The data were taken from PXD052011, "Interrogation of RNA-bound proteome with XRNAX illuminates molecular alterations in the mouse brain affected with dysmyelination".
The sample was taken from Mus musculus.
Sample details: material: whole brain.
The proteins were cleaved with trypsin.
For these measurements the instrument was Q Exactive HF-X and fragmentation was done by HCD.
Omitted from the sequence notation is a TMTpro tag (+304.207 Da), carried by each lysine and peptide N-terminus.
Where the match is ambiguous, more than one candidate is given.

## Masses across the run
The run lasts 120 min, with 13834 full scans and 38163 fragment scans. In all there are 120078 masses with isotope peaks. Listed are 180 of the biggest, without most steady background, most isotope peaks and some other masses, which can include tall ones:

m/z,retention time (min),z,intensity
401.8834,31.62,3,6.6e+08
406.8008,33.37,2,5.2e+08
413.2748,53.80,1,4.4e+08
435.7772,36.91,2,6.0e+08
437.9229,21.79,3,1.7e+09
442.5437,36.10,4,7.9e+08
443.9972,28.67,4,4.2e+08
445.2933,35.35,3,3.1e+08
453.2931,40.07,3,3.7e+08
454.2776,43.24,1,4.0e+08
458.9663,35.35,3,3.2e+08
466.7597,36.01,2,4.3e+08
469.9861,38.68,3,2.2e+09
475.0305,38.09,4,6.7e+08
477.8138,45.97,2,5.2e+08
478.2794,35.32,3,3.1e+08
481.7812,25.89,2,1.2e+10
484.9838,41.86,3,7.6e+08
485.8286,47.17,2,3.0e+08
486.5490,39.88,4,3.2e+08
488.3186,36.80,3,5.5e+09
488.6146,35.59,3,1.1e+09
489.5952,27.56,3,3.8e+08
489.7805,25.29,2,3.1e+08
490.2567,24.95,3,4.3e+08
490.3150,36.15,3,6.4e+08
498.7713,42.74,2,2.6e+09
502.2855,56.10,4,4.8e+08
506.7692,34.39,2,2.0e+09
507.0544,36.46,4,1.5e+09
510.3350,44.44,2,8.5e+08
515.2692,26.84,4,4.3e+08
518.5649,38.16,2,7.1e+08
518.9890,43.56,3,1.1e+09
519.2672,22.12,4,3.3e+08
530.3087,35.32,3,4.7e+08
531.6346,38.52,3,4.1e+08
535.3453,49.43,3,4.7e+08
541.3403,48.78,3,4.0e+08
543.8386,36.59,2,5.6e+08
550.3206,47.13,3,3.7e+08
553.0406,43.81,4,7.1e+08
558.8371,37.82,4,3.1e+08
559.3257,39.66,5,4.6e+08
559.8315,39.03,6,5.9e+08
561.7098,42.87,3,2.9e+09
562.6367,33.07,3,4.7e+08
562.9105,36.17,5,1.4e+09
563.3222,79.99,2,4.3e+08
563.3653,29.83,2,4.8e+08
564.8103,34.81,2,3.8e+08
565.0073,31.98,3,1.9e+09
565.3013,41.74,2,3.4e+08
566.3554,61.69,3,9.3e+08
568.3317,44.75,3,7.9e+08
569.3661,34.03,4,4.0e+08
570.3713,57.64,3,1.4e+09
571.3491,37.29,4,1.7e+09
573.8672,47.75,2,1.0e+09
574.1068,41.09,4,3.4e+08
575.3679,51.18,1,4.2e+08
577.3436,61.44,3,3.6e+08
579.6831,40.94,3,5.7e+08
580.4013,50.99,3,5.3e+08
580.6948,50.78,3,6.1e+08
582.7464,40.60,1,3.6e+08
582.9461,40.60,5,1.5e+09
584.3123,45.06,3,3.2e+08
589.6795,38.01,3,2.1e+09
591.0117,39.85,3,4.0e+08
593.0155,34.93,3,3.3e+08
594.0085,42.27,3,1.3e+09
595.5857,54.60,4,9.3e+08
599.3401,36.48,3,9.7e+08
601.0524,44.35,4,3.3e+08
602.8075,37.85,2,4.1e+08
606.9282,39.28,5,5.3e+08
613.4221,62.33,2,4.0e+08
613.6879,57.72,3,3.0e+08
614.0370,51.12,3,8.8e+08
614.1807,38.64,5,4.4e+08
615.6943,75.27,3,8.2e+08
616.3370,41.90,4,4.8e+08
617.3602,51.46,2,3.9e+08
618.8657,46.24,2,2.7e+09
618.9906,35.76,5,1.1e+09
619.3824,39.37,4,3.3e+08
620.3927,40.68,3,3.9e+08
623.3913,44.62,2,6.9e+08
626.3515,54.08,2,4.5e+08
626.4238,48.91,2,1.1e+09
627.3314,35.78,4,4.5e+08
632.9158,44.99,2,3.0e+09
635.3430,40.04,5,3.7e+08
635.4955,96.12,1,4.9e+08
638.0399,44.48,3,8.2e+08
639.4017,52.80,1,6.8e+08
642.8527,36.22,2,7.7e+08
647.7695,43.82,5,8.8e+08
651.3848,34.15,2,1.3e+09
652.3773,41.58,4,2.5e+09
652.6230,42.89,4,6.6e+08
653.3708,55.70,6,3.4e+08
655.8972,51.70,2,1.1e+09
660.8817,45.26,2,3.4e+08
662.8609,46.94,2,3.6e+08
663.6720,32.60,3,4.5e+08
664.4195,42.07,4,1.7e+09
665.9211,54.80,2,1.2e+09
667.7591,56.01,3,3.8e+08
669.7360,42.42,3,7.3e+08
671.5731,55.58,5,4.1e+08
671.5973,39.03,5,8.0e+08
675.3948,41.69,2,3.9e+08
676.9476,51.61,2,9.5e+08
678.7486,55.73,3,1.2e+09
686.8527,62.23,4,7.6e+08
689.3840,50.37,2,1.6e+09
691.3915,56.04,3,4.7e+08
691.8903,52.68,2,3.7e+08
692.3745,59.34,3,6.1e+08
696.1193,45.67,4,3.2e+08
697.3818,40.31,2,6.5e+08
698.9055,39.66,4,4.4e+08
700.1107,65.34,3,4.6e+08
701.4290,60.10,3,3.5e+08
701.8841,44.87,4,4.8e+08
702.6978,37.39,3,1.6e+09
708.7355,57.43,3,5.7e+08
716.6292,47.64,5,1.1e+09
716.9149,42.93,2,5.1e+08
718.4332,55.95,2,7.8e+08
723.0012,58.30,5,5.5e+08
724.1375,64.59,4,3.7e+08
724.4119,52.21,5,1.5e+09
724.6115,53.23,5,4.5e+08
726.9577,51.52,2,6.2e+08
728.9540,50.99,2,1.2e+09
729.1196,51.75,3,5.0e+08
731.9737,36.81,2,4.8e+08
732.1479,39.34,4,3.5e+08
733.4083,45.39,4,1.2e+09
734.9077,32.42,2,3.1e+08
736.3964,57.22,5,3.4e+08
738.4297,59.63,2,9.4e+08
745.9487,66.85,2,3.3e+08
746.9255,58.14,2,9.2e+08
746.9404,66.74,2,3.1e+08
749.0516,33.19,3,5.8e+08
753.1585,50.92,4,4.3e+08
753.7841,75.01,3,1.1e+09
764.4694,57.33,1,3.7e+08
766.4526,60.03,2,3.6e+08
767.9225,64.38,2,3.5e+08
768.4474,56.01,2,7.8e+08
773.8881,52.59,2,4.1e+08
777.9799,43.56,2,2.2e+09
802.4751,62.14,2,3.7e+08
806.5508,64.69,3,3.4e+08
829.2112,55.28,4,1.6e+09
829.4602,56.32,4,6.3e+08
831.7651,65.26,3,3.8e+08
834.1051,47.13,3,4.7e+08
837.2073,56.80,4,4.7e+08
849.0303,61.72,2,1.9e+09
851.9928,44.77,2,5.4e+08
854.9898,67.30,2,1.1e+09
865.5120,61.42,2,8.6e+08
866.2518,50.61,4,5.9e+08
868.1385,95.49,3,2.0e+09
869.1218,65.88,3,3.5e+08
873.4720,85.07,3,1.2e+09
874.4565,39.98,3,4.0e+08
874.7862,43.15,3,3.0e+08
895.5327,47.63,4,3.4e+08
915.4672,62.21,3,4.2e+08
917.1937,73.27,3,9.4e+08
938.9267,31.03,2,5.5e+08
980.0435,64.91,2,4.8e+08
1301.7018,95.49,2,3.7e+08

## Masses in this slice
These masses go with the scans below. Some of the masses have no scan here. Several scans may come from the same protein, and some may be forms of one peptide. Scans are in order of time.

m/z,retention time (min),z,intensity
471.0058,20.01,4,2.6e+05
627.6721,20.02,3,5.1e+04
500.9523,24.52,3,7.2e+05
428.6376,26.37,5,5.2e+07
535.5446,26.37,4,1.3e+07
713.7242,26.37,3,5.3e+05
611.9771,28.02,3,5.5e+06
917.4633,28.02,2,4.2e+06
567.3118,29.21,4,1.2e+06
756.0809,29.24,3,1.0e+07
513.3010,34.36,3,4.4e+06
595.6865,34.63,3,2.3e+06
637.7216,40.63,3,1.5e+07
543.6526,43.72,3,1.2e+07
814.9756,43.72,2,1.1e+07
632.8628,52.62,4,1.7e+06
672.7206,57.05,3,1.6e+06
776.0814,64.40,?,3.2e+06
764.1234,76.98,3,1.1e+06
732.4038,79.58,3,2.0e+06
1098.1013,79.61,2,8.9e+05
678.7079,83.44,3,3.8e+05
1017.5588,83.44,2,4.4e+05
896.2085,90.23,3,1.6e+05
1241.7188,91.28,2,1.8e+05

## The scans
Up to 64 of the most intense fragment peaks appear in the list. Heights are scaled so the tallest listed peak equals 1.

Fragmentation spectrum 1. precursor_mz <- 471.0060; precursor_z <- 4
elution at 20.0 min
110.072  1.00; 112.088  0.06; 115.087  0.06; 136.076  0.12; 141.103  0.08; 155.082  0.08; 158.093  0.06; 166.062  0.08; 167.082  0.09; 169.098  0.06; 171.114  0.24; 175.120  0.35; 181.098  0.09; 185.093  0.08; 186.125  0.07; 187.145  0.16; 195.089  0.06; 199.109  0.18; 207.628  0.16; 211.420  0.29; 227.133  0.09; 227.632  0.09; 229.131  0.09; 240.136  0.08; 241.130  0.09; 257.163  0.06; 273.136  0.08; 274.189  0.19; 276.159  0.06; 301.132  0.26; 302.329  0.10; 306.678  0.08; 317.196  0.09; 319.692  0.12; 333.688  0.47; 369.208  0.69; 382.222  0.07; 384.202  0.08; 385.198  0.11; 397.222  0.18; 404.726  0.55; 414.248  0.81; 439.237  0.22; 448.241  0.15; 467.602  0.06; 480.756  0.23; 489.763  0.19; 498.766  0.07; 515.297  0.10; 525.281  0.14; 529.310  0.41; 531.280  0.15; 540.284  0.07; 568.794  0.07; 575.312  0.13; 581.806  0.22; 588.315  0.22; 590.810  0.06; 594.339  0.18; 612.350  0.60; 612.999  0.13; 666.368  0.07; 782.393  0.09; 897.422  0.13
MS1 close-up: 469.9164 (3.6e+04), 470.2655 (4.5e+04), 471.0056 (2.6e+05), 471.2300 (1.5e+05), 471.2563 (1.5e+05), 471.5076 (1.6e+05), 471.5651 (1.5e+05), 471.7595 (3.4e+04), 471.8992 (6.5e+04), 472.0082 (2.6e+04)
Putative peptide: SHHAASTTTAPTPAAR 99%
Assignments: y1 = 175.120, y3 = 317.196, y4 = 414.248, y4++ = 207.628, y5 = 515.297, y6 = 612.350, y6++ = 306.678, b2 = 529.310, b3 = 666.368, b3++ = 333.688, b4++ = 369.208, b5++ = 404.726, b6++ = 448.241, b7++ = 498.766, y1-NH3 = 158.093, y2-NH3 = 229.131, y4-NH3 = 397.222, y6-H2O = 594.339, b6-H2O++ = 439.237, b7-H2O++ = 489.763, b8-H2O++ = 540.284, b9-H2O++ = 590.810, internal AP-CO = 141.103, internal AP = 169.098, internal PT-CO = 171.114, internal PT-H2O = 181.098, internal PT = 199.109, internal PAA = 240.136, H immonium = 110.072, R-NH3 immonium = 112.088

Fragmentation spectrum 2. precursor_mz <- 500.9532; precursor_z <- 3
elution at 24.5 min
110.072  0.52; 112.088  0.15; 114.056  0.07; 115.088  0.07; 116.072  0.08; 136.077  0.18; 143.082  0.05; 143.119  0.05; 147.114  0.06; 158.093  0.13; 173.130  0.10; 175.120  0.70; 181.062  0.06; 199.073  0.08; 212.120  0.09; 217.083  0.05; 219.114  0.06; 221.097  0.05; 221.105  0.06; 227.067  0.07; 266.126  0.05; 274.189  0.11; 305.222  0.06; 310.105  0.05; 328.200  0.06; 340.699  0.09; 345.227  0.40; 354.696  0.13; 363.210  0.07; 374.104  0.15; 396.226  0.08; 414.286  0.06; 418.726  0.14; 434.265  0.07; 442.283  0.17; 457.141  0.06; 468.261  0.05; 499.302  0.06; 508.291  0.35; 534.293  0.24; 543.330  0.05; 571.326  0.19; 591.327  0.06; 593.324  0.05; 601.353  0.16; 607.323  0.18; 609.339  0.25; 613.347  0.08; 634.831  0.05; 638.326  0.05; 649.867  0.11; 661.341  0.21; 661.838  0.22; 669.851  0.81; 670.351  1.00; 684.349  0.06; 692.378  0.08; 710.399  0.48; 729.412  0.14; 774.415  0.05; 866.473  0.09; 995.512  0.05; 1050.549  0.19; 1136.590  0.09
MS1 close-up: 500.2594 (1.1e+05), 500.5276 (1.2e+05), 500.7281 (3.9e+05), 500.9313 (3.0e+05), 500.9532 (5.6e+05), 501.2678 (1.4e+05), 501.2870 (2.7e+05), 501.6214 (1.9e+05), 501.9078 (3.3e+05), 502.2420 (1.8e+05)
Putative peptide: EGGSRPGGPGGIR 98%
Assignments: y1 = 175.120, y3 = 345.227, y5 = 499.302, y7 = 613.347, y8 = 710.399, y12++ = 534.293, b1 = 434.265, b5++ = 396.226, b11++ = 607.323, y1-NH3 = 158.093, y3-NH3 = 328.200, y10-H2O++ = 468.261, y12-NH3 = 1050.549, b5-NH3 = 774.415, R-NH3 immonium = 112.088

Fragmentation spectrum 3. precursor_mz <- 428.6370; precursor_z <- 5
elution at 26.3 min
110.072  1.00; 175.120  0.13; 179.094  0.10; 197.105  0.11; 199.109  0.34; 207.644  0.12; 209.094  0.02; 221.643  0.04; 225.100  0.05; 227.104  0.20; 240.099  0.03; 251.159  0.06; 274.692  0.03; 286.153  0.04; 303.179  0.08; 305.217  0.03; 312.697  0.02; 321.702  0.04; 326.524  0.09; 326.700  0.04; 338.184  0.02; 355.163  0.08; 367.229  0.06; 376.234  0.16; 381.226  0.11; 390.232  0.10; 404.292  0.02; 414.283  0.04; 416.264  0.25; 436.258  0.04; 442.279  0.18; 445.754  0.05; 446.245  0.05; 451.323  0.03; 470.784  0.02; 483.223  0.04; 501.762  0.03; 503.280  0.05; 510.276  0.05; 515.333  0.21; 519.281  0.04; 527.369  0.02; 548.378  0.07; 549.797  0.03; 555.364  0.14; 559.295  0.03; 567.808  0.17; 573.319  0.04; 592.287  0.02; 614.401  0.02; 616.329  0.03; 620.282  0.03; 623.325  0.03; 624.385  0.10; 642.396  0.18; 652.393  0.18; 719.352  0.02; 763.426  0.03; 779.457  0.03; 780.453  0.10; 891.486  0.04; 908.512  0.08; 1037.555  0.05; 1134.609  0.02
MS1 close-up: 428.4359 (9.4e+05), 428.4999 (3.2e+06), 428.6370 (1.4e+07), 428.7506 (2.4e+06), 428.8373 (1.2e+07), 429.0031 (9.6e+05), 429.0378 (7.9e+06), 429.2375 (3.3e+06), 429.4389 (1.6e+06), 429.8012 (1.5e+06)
Putative peptide: HLSHPEPEQQHVIQR 99%
Assignments: y1 = 175.120, y2 = 303.179, y3 = 416.264, y4 = 515.333, y5 = 652.393, y5++ = 326.700, y6 = 780.453, y7 = 908.512, y8 = 1037.555, y8++ = 519.281, y9 = 1134.609, y9++ = 567.808, b1 = 442.279, b1++ = 221.643, b2 = 555.364, b3 = 642.396, b3++ = 321.702, b4 = 779.457, b4++ = 390.232, b6++ = 503.280, b8++ = 616.329, y2-NH3 = 286.153, y6-NH3 = 763.426, y7-NH3 = 891.486, y7-NH3++ = 446.245, y8-H2O++ = 510.276, y9-NH3++ = 559.295, y10-H2O++ = 623.325, b3-H2O = 624.385, b3-H2O++ = 312.697, b4-H2O++ = 381.226, a1 = 414.283, a2 = 527.369, a3 = 614.401, internal SH-CO = 197.105, internal PE-CO = 199.109, internal PE-H2O = 209.094, internal SH = 225.100, internal PE = 227.104, internal LSH = 338.184, internal PEQ = 355.163, internal PEQQ = 483.223, internal PEQQH = 620.282, internal PEQQHV = 719.352, H immonium = 110.072, whole tag = 305.217

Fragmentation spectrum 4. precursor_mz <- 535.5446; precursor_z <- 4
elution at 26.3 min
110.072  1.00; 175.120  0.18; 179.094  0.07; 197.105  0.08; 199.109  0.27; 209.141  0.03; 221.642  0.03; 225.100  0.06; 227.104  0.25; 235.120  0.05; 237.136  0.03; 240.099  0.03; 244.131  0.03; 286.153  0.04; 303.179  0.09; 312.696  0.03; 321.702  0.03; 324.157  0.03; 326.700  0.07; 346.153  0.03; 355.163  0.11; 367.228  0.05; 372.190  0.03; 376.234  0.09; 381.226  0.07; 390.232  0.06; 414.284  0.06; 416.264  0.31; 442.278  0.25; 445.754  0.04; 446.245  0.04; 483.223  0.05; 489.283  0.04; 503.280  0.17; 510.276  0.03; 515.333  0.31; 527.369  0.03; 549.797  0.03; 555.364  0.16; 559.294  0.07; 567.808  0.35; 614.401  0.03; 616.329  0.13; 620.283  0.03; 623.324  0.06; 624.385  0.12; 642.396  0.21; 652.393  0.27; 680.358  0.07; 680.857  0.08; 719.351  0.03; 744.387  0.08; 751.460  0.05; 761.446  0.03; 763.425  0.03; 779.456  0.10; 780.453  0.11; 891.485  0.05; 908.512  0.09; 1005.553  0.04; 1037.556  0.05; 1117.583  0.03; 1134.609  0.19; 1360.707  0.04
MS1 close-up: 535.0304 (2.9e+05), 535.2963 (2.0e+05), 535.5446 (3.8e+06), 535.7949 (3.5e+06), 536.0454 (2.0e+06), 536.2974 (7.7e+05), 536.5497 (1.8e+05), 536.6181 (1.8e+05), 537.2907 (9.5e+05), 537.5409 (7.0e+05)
Same neutral mass as scan 3, at another charge and at about the same time. The peaks in common include that scan's y4, y5, y5++, y6, y7, y8, y9 and y9++.
Putative peptide: HLSHPEPEQQHVIQR 99%
Assignments: y1 = 175.120, y2 = 303.179, y3 = 416.264, y4 = 515.333, y5 = 652.393, y5++ = 326.700, y6 = 780.453, y7 = 908.512, y8 = 1037.556, y9 = 1134.609, y9++ = 567.808, y11 = 1360.707, y11++ = 680.857, b1 = 442.278, b1++ = 221.642, b2 = 555.364, b3 = 642.396, b3++ = 321.702, b4 = 779.456, b4++ = 390.232, b6 = 1005.553, b6++ = 503.280, b8++ = 616.329, b9++ = 680.358, b10++ = 744.387, y2-NH3 = 286.153, y6-NH3 = 763.425, y7-NH3 = 891.485, y7-NH3++ = 446.245, y8-H2O++ = 510.276, y9-NH3 = 1117.583, y9-NH3++ = 559.294, y10-H2O++ = 623.324, b3-H2O = 624.385, b3-H2O++ = 312.696, b4-H2O = 761.446, b4-H2O++ = 381.226, a1 = 414.284, a2 = 527.369, a3 = 614.401, a4 = 751.460, internal SH-CO = 197.105, internal PE-CO = 199.109, internal HV-CO = 209.141, internal SH = 225.100, internal PE = 227.104, internal HP = 235.120, internal HV = 237.136, internal PEP = 324.157, internal PEQ = 355.163, internal PEQQ = 483.223, internal PEQQH = 620.283, internal PEQQHV = 719.351, H immonium = 110.072

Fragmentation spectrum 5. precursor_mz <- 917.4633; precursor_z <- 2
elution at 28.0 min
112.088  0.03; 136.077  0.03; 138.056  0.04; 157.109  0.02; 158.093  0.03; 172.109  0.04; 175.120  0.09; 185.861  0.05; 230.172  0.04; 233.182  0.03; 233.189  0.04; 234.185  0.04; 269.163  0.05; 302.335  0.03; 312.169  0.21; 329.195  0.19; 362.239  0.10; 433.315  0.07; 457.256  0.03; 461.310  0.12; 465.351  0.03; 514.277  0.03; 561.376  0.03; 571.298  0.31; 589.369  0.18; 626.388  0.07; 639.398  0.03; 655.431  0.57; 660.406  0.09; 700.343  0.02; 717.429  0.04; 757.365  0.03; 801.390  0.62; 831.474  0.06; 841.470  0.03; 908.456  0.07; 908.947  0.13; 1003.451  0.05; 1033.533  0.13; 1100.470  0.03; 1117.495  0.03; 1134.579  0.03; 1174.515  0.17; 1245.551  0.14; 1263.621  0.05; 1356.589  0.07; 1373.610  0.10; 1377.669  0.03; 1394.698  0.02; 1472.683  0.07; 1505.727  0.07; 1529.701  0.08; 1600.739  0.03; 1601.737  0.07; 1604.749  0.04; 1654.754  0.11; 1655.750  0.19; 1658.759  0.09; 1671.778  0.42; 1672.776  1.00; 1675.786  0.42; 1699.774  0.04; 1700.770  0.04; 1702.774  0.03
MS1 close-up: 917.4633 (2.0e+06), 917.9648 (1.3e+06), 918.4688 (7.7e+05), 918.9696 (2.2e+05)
Putative peptide: GVQAGNSDTEGGQPGR 99%
Assignments: y1 = 175.120, y3 = 329.195, y4 = 457.256, y5 = 514.277, y6 = 571.298, y7 = 700.343, y8 = 801.390, y10 = 1003.451, y11 = 1117.495, y12 = 1174.515, y13 = 1245.551, y14 = 1373.610, y15 = 1472.683, b1 = 362.239, b2 = 461.310, b3 = 589.369, b4 = 660.406, b5 = 717.429, b6 = 831.474, b8 = 1033.533, b9 = 1134.579, b10 = 1263.621, b12 = 1377.669, b13 = 1505.727, y1-H2O = 157.109, y1-NH3 = 158.093, y3-NH3 = 312.169, y11-NH3 = 1100.470, y14-NH3 = 1356.589, a2 = 433.315, a3 = 561.376, p-H2O++ = 908.456, p-NH3++ = 908.947, R-NH3 immonium = 112.088

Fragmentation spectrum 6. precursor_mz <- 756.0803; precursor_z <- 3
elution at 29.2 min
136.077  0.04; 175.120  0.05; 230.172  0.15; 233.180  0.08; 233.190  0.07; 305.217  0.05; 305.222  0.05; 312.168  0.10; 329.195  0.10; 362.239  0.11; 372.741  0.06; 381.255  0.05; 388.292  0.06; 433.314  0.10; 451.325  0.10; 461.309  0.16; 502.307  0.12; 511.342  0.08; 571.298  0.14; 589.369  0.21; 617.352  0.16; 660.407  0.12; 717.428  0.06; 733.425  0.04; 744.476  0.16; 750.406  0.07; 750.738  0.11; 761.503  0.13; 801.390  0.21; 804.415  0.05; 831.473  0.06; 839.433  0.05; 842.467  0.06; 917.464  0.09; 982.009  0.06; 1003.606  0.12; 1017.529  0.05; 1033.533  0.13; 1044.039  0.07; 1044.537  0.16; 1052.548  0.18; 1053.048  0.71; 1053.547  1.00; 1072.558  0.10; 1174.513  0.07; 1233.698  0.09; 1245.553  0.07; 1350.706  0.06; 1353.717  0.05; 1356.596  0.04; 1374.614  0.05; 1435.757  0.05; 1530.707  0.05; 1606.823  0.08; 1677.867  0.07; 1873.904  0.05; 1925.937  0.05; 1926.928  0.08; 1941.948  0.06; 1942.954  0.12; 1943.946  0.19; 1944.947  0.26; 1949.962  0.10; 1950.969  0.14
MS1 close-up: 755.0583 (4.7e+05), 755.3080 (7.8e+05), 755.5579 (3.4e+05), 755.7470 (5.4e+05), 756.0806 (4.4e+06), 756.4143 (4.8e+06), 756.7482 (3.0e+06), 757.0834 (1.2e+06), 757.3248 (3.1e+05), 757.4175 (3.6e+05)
Compared with scan 5, the neutral mass is about 432.31 Da heavier. Recurring here: scan 5's b1, b2, b3, b4, b5, b6 and b8. Moved by the same mass: that scan's y3 to 761.503 (y4 here), y6 to 1003.606 (y7 here), y8 to 1233.698 (y9 here), y10 to 1435.757 (y11 here), y12 to 1606.823 (y13 here).
Putative peptide: GVQAGNSDTEGGQPGRK 99%
Assignments: y1 = 451.325, y4 = 761.503, y4++ = 381.255, y7 = 1003.606, y7++ = 502.307, y9 = 1233.698, y9++ = 617.352, y11 = 1435.757, y13 = 1606.823, y14 = 1677.867, y14++ = 839.433, b1 = 362.239, b2 = 461.309, b3 = 589.369, b4 = 660.407, b5 = 717.428, b6 = 831.473, b8 = 1033.533, y4-NH3 = 744.476, y4-NH3++ = 372.741, a2 = 433.314, p-NH3+++ = 750.406, whole tag = 305.217, p-NH3+++ M+1 = 750.738

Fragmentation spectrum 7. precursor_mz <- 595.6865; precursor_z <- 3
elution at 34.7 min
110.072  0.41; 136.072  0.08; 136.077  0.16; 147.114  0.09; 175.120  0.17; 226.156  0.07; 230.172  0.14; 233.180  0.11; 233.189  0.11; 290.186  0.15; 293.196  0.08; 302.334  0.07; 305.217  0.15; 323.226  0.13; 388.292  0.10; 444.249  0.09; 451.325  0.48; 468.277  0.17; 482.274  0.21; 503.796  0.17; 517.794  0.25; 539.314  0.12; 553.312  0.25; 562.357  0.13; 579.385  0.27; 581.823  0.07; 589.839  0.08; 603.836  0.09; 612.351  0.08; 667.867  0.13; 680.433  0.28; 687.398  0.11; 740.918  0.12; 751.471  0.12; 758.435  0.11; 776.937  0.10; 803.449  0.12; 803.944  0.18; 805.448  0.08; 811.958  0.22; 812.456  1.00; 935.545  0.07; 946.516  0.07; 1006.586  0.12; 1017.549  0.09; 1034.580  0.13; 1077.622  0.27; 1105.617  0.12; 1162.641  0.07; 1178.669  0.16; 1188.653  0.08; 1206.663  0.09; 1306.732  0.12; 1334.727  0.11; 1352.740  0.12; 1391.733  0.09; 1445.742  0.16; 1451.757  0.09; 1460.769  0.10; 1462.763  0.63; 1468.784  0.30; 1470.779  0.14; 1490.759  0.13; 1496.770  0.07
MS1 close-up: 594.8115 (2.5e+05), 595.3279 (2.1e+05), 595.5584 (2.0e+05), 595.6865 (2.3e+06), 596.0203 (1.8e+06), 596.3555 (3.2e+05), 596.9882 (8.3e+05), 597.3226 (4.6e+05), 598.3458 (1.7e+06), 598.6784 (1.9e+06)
Putative peptide: RWGASTAATQK 99%
Assignments: y1 = 451.325, y2 = 579.385, y3 = 680.433, y4 = 751.471, b6++ = 482.274, b7 = 1034.580, b7++ = 517.794, b8 = 1105.617, b8++ = 553.312, b9 = 1206.663, b9++ = 603.836, b10 = 1334.727, b10++ = 667.867, y2-NH3 = 562.357, y10-H2O = 1306.732, b3-NH3 = 687.398, b4-NH3 = 758.435, b6-NH3 = 946.516, b7-NH3 = 1017.549, b9-H2O = 1188.653, a7 = 1006.586, a8 = 1077.622, a9 = 1178.669, whole tag = 305.217

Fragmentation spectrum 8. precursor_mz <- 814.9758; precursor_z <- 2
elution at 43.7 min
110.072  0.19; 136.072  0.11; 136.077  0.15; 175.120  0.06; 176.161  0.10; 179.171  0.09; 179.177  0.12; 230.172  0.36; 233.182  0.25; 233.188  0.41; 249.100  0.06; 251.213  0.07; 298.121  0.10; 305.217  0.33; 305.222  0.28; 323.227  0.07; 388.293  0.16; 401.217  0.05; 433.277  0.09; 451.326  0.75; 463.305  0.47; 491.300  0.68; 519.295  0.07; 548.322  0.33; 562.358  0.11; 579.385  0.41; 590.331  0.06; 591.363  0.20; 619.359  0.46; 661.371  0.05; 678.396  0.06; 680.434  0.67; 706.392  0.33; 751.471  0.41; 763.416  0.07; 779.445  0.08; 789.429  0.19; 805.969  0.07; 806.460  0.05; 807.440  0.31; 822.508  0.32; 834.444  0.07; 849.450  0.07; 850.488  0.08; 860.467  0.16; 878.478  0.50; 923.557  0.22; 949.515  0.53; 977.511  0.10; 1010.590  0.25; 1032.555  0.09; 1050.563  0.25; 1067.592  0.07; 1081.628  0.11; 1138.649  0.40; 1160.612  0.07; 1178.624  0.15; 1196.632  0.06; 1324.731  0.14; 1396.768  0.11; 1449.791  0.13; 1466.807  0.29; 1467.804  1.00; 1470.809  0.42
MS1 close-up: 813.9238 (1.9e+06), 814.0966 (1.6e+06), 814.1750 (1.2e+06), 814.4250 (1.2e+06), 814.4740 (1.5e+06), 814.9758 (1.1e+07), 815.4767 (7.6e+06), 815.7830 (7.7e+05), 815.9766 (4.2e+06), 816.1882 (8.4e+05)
Relative to scan 7, this peptide measures about 156.10 Da lighter. The peaks in common include scan 7's y1, y2, y3 and y4. Shifted by that mass: that scan's b7 to 878.478 (b6 here), b8 to 949.515 (b7 here), b9 to 1050.563 (b8 here), b10 to 1178.624 (b9 here).
Putative peptide: WGASTAATQK 99%
Assignments: y1 = 451.326, y2 = 579.385, y3 = 680.434, y4 = 751.471, y5 = 822.508, y6 = 923.557, y7 = 1010.590, y8 = 1081.628, y9 = 1138.649, b1 = 491.300, b2 = 548.322, b3 = 619.359, b4 = 706.392, b5 = 807.440, b6 = 878.478, b7 = 949.515, b8 = 1050.563, b9 = 1178.624, y2-NH3 = 562.358, b5-H2O = 789.429, b6-H2O = 860.467, b8-H2O = 1032.555, b9-H2O = 1160.612, a1 = 463.305, a3 = 591.363, a4 = 678.396, a5 = 779.445, a6 = 850.488, p-H2O++ = 805.969, p-NH3++ = 806.460, whole tag = 305.217

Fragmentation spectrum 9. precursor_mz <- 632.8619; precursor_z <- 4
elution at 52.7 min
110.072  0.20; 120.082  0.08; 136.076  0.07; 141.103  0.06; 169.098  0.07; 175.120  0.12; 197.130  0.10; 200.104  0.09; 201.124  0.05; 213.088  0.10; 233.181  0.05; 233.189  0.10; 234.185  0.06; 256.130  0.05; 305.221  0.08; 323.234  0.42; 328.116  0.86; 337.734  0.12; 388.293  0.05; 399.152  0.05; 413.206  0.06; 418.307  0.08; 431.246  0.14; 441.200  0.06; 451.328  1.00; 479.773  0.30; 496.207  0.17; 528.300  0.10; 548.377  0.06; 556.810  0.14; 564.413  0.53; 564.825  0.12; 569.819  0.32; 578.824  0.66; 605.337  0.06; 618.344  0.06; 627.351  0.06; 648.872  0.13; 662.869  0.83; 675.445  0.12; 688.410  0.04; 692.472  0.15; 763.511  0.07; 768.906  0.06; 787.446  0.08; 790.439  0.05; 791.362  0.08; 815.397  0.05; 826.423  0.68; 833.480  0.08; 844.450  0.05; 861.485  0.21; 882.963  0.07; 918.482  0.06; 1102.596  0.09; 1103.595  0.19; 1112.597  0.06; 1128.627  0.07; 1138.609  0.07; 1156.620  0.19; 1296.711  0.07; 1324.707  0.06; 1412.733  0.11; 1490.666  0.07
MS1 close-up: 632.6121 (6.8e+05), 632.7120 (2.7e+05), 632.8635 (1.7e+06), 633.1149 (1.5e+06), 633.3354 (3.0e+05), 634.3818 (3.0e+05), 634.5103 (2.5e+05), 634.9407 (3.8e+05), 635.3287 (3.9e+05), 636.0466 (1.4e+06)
Putative peptide: REEAAPPTPAPDDLAQLK as its M+1 isotope 99%
Assignments: y1 = 451.328, y2 = 564.413, y3 = 692.472, y4 = 763.511, b4 = 790.439, b5 = 861.485, b5++ = 431.246, b6++ = 479.773, b7++ = 528.300, b8 = 1156.620, b8++ = 578.824, b9++ = 627.351, b10 = 1324.707, b10++ = 662.869, b12++ = 768.906, b13++ = 826.423, b14++ = 882.963, b15++ = 918.482, y3-NH3 = 675.445, b5-NH3 = 844.450, b8-H2O = 1138.609, b8-H2O++ = 569.819, b9-H2O++ = 618.344, internal AP-CO = 141.103, internal AP = 169.098, internal AQ = 200.104, internal PD = 213.088, internal PDD = 328.116, internal PDDL = 441.200, internal PAPDD = 496.207

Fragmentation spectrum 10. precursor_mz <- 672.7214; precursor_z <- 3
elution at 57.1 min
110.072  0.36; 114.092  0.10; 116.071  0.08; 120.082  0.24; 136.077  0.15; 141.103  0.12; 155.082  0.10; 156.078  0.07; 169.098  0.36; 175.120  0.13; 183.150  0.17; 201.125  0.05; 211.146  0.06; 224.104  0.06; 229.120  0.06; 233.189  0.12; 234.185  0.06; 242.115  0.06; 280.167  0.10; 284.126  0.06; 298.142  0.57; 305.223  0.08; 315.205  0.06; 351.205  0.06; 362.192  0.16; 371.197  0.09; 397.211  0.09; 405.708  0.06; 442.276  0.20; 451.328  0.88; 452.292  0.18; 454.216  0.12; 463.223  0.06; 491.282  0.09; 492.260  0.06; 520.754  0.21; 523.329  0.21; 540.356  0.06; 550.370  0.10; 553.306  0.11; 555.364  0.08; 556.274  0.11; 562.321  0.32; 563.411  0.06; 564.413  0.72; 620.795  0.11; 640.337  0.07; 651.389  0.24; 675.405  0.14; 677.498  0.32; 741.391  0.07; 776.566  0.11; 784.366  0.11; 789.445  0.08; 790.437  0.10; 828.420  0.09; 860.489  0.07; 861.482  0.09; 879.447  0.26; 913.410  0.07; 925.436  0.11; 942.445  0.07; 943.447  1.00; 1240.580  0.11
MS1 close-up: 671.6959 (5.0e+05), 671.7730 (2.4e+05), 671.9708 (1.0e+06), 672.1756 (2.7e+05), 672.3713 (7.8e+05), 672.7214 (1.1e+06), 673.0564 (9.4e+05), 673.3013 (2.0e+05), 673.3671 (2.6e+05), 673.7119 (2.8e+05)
Putative peptide: TM(ox)STSDPAEVLIK 99%
Assignments: y1 = 451.328, y2 = 564.413, y3 = 677.498, y4 = 776.566, b2 = 553.306, b3 = 640.337, b4 = 741.391, b5 = 828.420, b6 = 943.447, b9 = 1240.580, b6-CH4SO = 879.447, b6-H2O = 925.436, p-CH4SO+++ = 651.389, internal DPA = 284.126, internal PAE = 298.142, internal PAEV = 397.211

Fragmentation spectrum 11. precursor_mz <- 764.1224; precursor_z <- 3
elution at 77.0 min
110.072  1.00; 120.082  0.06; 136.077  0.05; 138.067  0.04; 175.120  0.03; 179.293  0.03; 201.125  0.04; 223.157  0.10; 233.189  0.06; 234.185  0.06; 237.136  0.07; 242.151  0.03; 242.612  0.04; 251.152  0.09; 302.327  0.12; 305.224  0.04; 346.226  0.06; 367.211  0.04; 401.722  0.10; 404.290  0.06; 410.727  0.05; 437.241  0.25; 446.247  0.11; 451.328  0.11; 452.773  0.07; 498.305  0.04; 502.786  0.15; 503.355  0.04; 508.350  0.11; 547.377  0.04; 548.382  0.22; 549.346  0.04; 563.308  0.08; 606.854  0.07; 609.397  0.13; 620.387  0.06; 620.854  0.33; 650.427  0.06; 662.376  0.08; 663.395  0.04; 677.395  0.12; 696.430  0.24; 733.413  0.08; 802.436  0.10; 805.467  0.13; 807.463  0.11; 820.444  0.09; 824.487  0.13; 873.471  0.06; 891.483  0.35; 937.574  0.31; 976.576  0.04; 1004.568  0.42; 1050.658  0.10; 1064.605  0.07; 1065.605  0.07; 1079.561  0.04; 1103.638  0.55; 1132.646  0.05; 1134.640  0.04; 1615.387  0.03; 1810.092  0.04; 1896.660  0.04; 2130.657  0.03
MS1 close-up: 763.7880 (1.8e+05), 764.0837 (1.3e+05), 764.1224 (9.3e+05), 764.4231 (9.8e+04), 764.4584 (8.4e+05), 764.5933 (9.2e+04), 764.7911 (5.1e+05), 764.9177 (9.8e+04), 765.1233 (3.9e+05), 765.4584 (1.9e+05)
Putative peptide: EEVASALVHILQSTGK 99%
Assignments: y1 = 451.328, y2 = 508.350, y3 = 609.397, y4 = 696.430, y5 = 824.487, y6 = 937.574, y7 = 1050.658, b2 = 563.308, b3 = 662.376, b4 = 733.413, b5 = 820.444, b6 = 891.483, b7 = 1004.568, b8 = 1103.638, b9++ = 620.854, b10++ = 677.395, y5-NH3 = 807.463, b5-H2O = 802.436, b6-H2O = 873.471, a7 = 976.576, internal HI-CO = 223.157, internal VH = 237.136, internal LQ = 242.151, internal HI = 251.152, H immonium = 110.072

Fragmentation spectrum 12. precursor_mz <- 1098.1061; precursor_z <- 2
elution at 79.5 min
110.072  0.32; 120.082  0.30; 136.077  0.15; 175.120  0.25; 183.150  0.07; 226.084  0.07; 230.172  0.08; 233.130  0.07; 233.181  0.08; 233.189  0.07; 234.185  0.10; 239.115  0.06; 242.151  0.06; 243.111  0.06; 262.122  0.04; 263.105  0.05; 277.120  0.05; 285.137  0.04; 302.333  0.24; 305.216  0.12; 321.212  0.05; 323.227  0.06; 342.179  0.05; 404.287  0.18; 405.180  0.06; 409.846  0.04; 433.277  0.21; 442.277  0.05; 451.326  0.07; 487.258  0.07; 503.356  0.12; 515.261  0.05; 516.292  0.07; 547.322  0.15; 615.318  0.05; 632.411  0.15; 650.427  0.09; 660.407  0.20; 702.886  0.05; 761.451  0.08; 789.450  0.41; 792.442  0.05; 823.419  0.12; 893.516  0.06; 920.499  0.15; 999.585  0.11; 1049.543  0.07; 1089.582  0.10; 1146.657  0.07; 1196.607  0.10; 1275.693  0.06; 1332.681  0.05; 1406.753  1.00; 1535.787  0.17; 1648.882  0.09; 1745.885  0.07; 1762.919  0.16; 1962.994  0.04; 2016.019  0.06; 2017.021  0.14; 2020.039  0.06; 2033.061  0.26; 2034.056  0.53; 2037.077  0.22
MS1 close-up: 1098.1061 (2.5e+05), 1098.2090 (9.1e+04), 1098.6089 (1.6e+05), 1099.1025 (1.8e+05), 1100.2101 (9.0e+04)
Putative peptide: QNLEPLFEQYINNLR 99%
Assignments: y1 = 175.120, y4 = 516.292, y6 = 792.442, y7 = 920.499, y8 = 1049.543, y9 = 1196.607, y11 = 1406.753, y12 = 1535.787, y13 = 1648.882, y14 = 1762.919, b1 = 433.277, b2 = 547.322, b3 = 660.407, b4 = 789.450, b6 = 999.585, b7 = 1146.657, b8 = 1275.693, y14-NH3 = 1745.885, a3 = 632.411, a4 = 761.451, p-NH3++ = 1089.582, internal FE = 277.120, internal INN = 342.179, internal FEQ = 405.180, internal EPLF = 487.258, internal PLFEQ = 615.318, F immonium = 120.082, Y immonium = 136.077, whole tag = 305.216

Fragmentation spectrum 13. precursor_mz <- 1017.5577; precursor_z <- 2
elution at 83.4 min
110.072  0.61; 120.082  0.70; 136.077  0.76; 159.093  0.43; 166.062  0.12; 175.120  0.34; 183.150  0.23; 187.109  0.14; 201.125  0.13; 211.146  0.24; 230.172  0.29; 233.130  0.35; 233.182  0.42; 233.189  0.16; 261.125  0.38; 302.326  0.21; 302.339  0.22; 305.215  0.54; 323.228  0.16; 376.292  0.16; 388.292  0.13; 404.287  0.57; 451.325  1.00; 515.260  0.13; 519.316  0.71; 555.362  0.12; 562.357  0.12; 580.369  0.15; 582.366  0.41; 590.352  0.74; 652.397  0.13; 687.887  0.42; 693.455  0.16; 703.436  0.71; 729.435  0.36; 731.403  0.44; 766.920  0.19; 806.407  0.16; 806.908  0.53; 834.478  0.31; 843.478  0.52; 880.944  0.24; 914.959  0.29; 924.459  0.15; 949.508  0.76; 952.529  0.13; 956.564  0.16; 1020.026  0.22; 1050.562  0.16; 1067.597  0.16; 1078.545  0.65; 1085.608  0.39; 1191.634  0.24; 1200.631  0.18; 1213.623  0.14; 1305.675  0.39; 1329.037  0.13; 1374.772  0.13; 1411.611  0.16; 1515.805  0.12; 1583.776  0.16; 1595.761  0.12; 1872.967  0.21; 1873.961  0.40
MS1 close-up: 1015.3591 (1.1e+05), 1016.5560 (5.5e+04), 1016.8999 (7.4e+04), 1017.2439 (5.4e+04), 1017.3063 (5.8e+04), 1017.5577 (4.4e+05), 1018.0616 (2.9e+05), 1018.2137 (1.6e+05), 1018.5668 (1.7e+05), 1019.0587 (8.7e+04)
Putative peptide: VDALMDEINFMK 99%
Assignments: y1 = 451.325, y2 = 582.366, y3 = 729.435, y4 = 843.478, y5 = 956.564, y6 = 1085.608, y7 = 1200.631, y10 = 1515.805, b1 = 404.287, b2 = 519.316, b3 = 590.352, b4 = 703.436, b5 = 834.478, b6 = 949.508, b7 = 1078.545, b8 = 1191.634, b9 = 1305.675, y6-H2O = 1067.597, y11-H2O++ = 806.908, a1 = 376.292, a3 = 562.357, a7 = 1050.562, F immonium = 120.082, whole tag = 305.215

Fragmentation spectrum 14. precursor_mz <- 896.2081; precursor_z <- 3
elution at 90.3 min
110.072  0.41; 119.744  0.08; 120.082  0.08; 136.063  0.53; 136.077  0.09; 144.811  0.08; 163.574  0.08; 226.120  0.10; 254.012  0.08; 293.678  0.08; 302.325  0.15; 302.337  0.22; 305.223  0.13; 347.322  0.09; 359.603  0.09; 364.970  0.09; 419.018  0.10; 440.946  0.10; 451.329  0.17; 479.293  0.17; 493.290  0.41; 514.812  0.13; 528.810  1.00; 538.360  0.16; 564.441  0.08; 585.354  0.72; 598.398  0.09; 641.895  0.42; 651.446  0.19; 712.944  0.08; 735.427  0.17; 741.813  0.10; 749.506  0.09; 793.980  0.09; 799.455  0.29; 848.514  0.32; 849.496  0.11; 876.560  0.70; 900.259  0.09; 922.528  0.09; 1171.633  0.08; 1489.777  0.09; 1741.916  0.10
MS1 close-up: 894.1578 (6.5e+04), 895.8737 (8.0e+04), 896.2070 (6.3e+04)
Putative peptide: ELSTLHALLWEVLPQLSK as its M+1 isotope 99%
Assignments: y1 = 451.329, y2 = 538.360, y3 = 651.446, y5 = 876.560, b4 = 735.427, b5 = 848.514, b6++ = 493.290, b7++ = 528.810, b8++ = 585.354, b9++ = 641.895, b11++ = 799.455, internal PQ = 226.120, H immonium = 110.072

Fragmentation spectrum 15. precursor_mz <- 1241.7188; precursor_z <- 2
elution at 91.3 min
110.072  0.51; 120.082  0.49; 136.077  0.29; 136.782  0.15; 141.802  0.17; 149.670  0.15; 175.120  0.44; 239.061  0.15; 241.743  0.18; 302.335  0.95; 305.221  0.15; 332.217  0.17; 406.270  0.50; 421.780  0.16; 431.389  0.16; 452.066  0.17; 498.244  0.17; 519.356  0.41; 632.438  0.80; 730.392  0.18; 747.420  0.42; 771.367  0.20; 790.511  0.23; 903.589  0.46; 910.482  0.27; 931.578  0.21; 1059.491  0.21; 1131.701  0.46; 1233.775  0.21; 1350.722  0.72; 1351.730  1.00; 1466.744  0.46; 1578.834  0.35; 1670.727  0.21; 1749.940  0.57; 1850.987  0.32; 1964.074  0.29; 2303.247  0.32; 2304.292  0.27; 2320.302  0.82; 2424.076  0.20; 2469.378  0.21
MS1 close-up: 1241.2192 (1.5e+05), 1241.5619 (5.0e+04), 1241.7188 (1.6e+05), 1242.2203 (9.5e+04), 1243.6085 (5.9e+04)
Putative peptide: TLLTGLLDLQAQ(deam)YPQFISR 60% or TLLTGLLDLQ(deam)AQYPQFISR 35%
The site of the modification is ambiguous.
Assignments (first sequence): y1 = 175.120, y6 = 747.420, y7 = 910.482, y11 = 1351.730, y12 = 1466.744, y15 = 1749.940, y16 = 1850.987, y17 = 1964.074, b1 = 406.270, b2 = 519.356, b3 = 632.438, b5 = 790.511, b6 = 903.589, b8 = 1131.701, y6-NH3 = 730.392, F immonium = 120.082, Y immonium = 136.077

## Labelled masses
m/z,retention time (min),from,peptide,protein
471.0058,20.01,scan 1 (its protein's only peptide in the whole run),SHHAASTTTAPTPAAR,Huwe1 (rests on one peptide)
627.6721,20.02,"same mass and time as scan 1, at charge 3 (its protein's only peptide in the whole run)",SHHAASTTTAPTPAAR,Huwe1 (rests on one peptide)
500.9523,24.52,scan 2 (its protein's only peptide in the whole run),EGGSRPGGPGGIR,Gabrd (rests on one peptide)
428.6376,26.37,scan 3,HLSHPEPEQQHVIQR,Acin1
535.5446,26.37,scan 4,HLSHPEPEQQHVIQR,Acin1
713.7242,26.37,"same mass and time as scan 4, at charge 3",HLSHPEPEQQHVIQR,Acin1
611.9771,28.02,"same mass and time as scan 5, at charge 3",GVQAGNSDTEGGQPGR,Acin1
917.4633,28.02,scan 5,GVQAGNSDTEGGQPGR,Acin1
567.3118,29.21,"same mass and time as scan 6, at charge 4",GVQAGNSDTEGGQPGRK,Acin1
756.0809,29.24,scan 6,GVQAGNSDTEGGQPGRK,Acin1
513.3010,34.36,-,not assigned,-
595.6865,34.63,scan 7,RWGASTAATQK,Acin1
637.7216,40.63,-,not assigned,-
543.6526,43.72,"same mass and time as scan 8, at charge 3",WGASTAATQK,Acin1
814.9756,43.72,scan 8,WGASTAATQK,Acin1
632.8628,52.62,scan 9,REEAAPPTPAPDDLAQLK as its M+1 isotope,Mtdh
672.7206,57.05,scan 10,TM(ox)STSDPAEVLIK,Mtdh
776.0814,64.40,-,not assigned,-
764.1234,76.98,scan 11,EEVASALVHILQSTGK,Syngap1
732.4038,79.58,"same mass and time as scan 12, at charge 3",QNLEPLFEQYINNLR,"KRT5 of Homo sapiens (or a close relative), a contaminant"
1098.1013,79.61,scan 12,QNLEPLFEQYINNLR,"KRT5 of Homo sapiens (or a close relative), a contaminant"
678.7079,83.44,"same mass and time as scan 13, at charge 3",VDALMDEINFMK,"KRT5 of Homo sapiens (or a close relative), a contaminant"
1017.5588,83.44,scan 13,VDALMDEINFMK,"KRT5 of Homo sapiens (or a close relative), a contaminant"
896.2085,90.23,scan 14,ELSTLHALLWEVLPQLSK as its M+1 isotope,Syngap1
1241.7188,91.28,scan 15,TLLTGLLDLQAQ(deam)YPQFISR (site uncertain),Abat

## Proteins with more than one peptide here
- Scans 3, 4, 5, 6, 7 and 8: 5 peptides of Apoptotic chromatin condensation inducer in the nucleus (Acin1, Q9JIX8). These scans cover residues 708-722, 832-848 and 850-860 of its 1338 residues.
- Scans 9 and 10: 2 peptides of Protein LYRIC (Mtdh, Q80WJ7). These scans cover residues 89-106 and 489-501 of its 579 residues.
- Scans 11 and 14: 2 peptides of Ras/Rap GTPase-activating protein SynGAP (Syngap1, F6SEU4). These scans cover residues 445-460 and 688-705 of its 1340 residues.
- Scans 12 and 13: 2 peptides of Keratin, type II cytoskeletal 5 (KRT5, P13647, Homo sapiens), a common contaminant. These scans cover residues 213-227 and 293-304 of its 590 residues.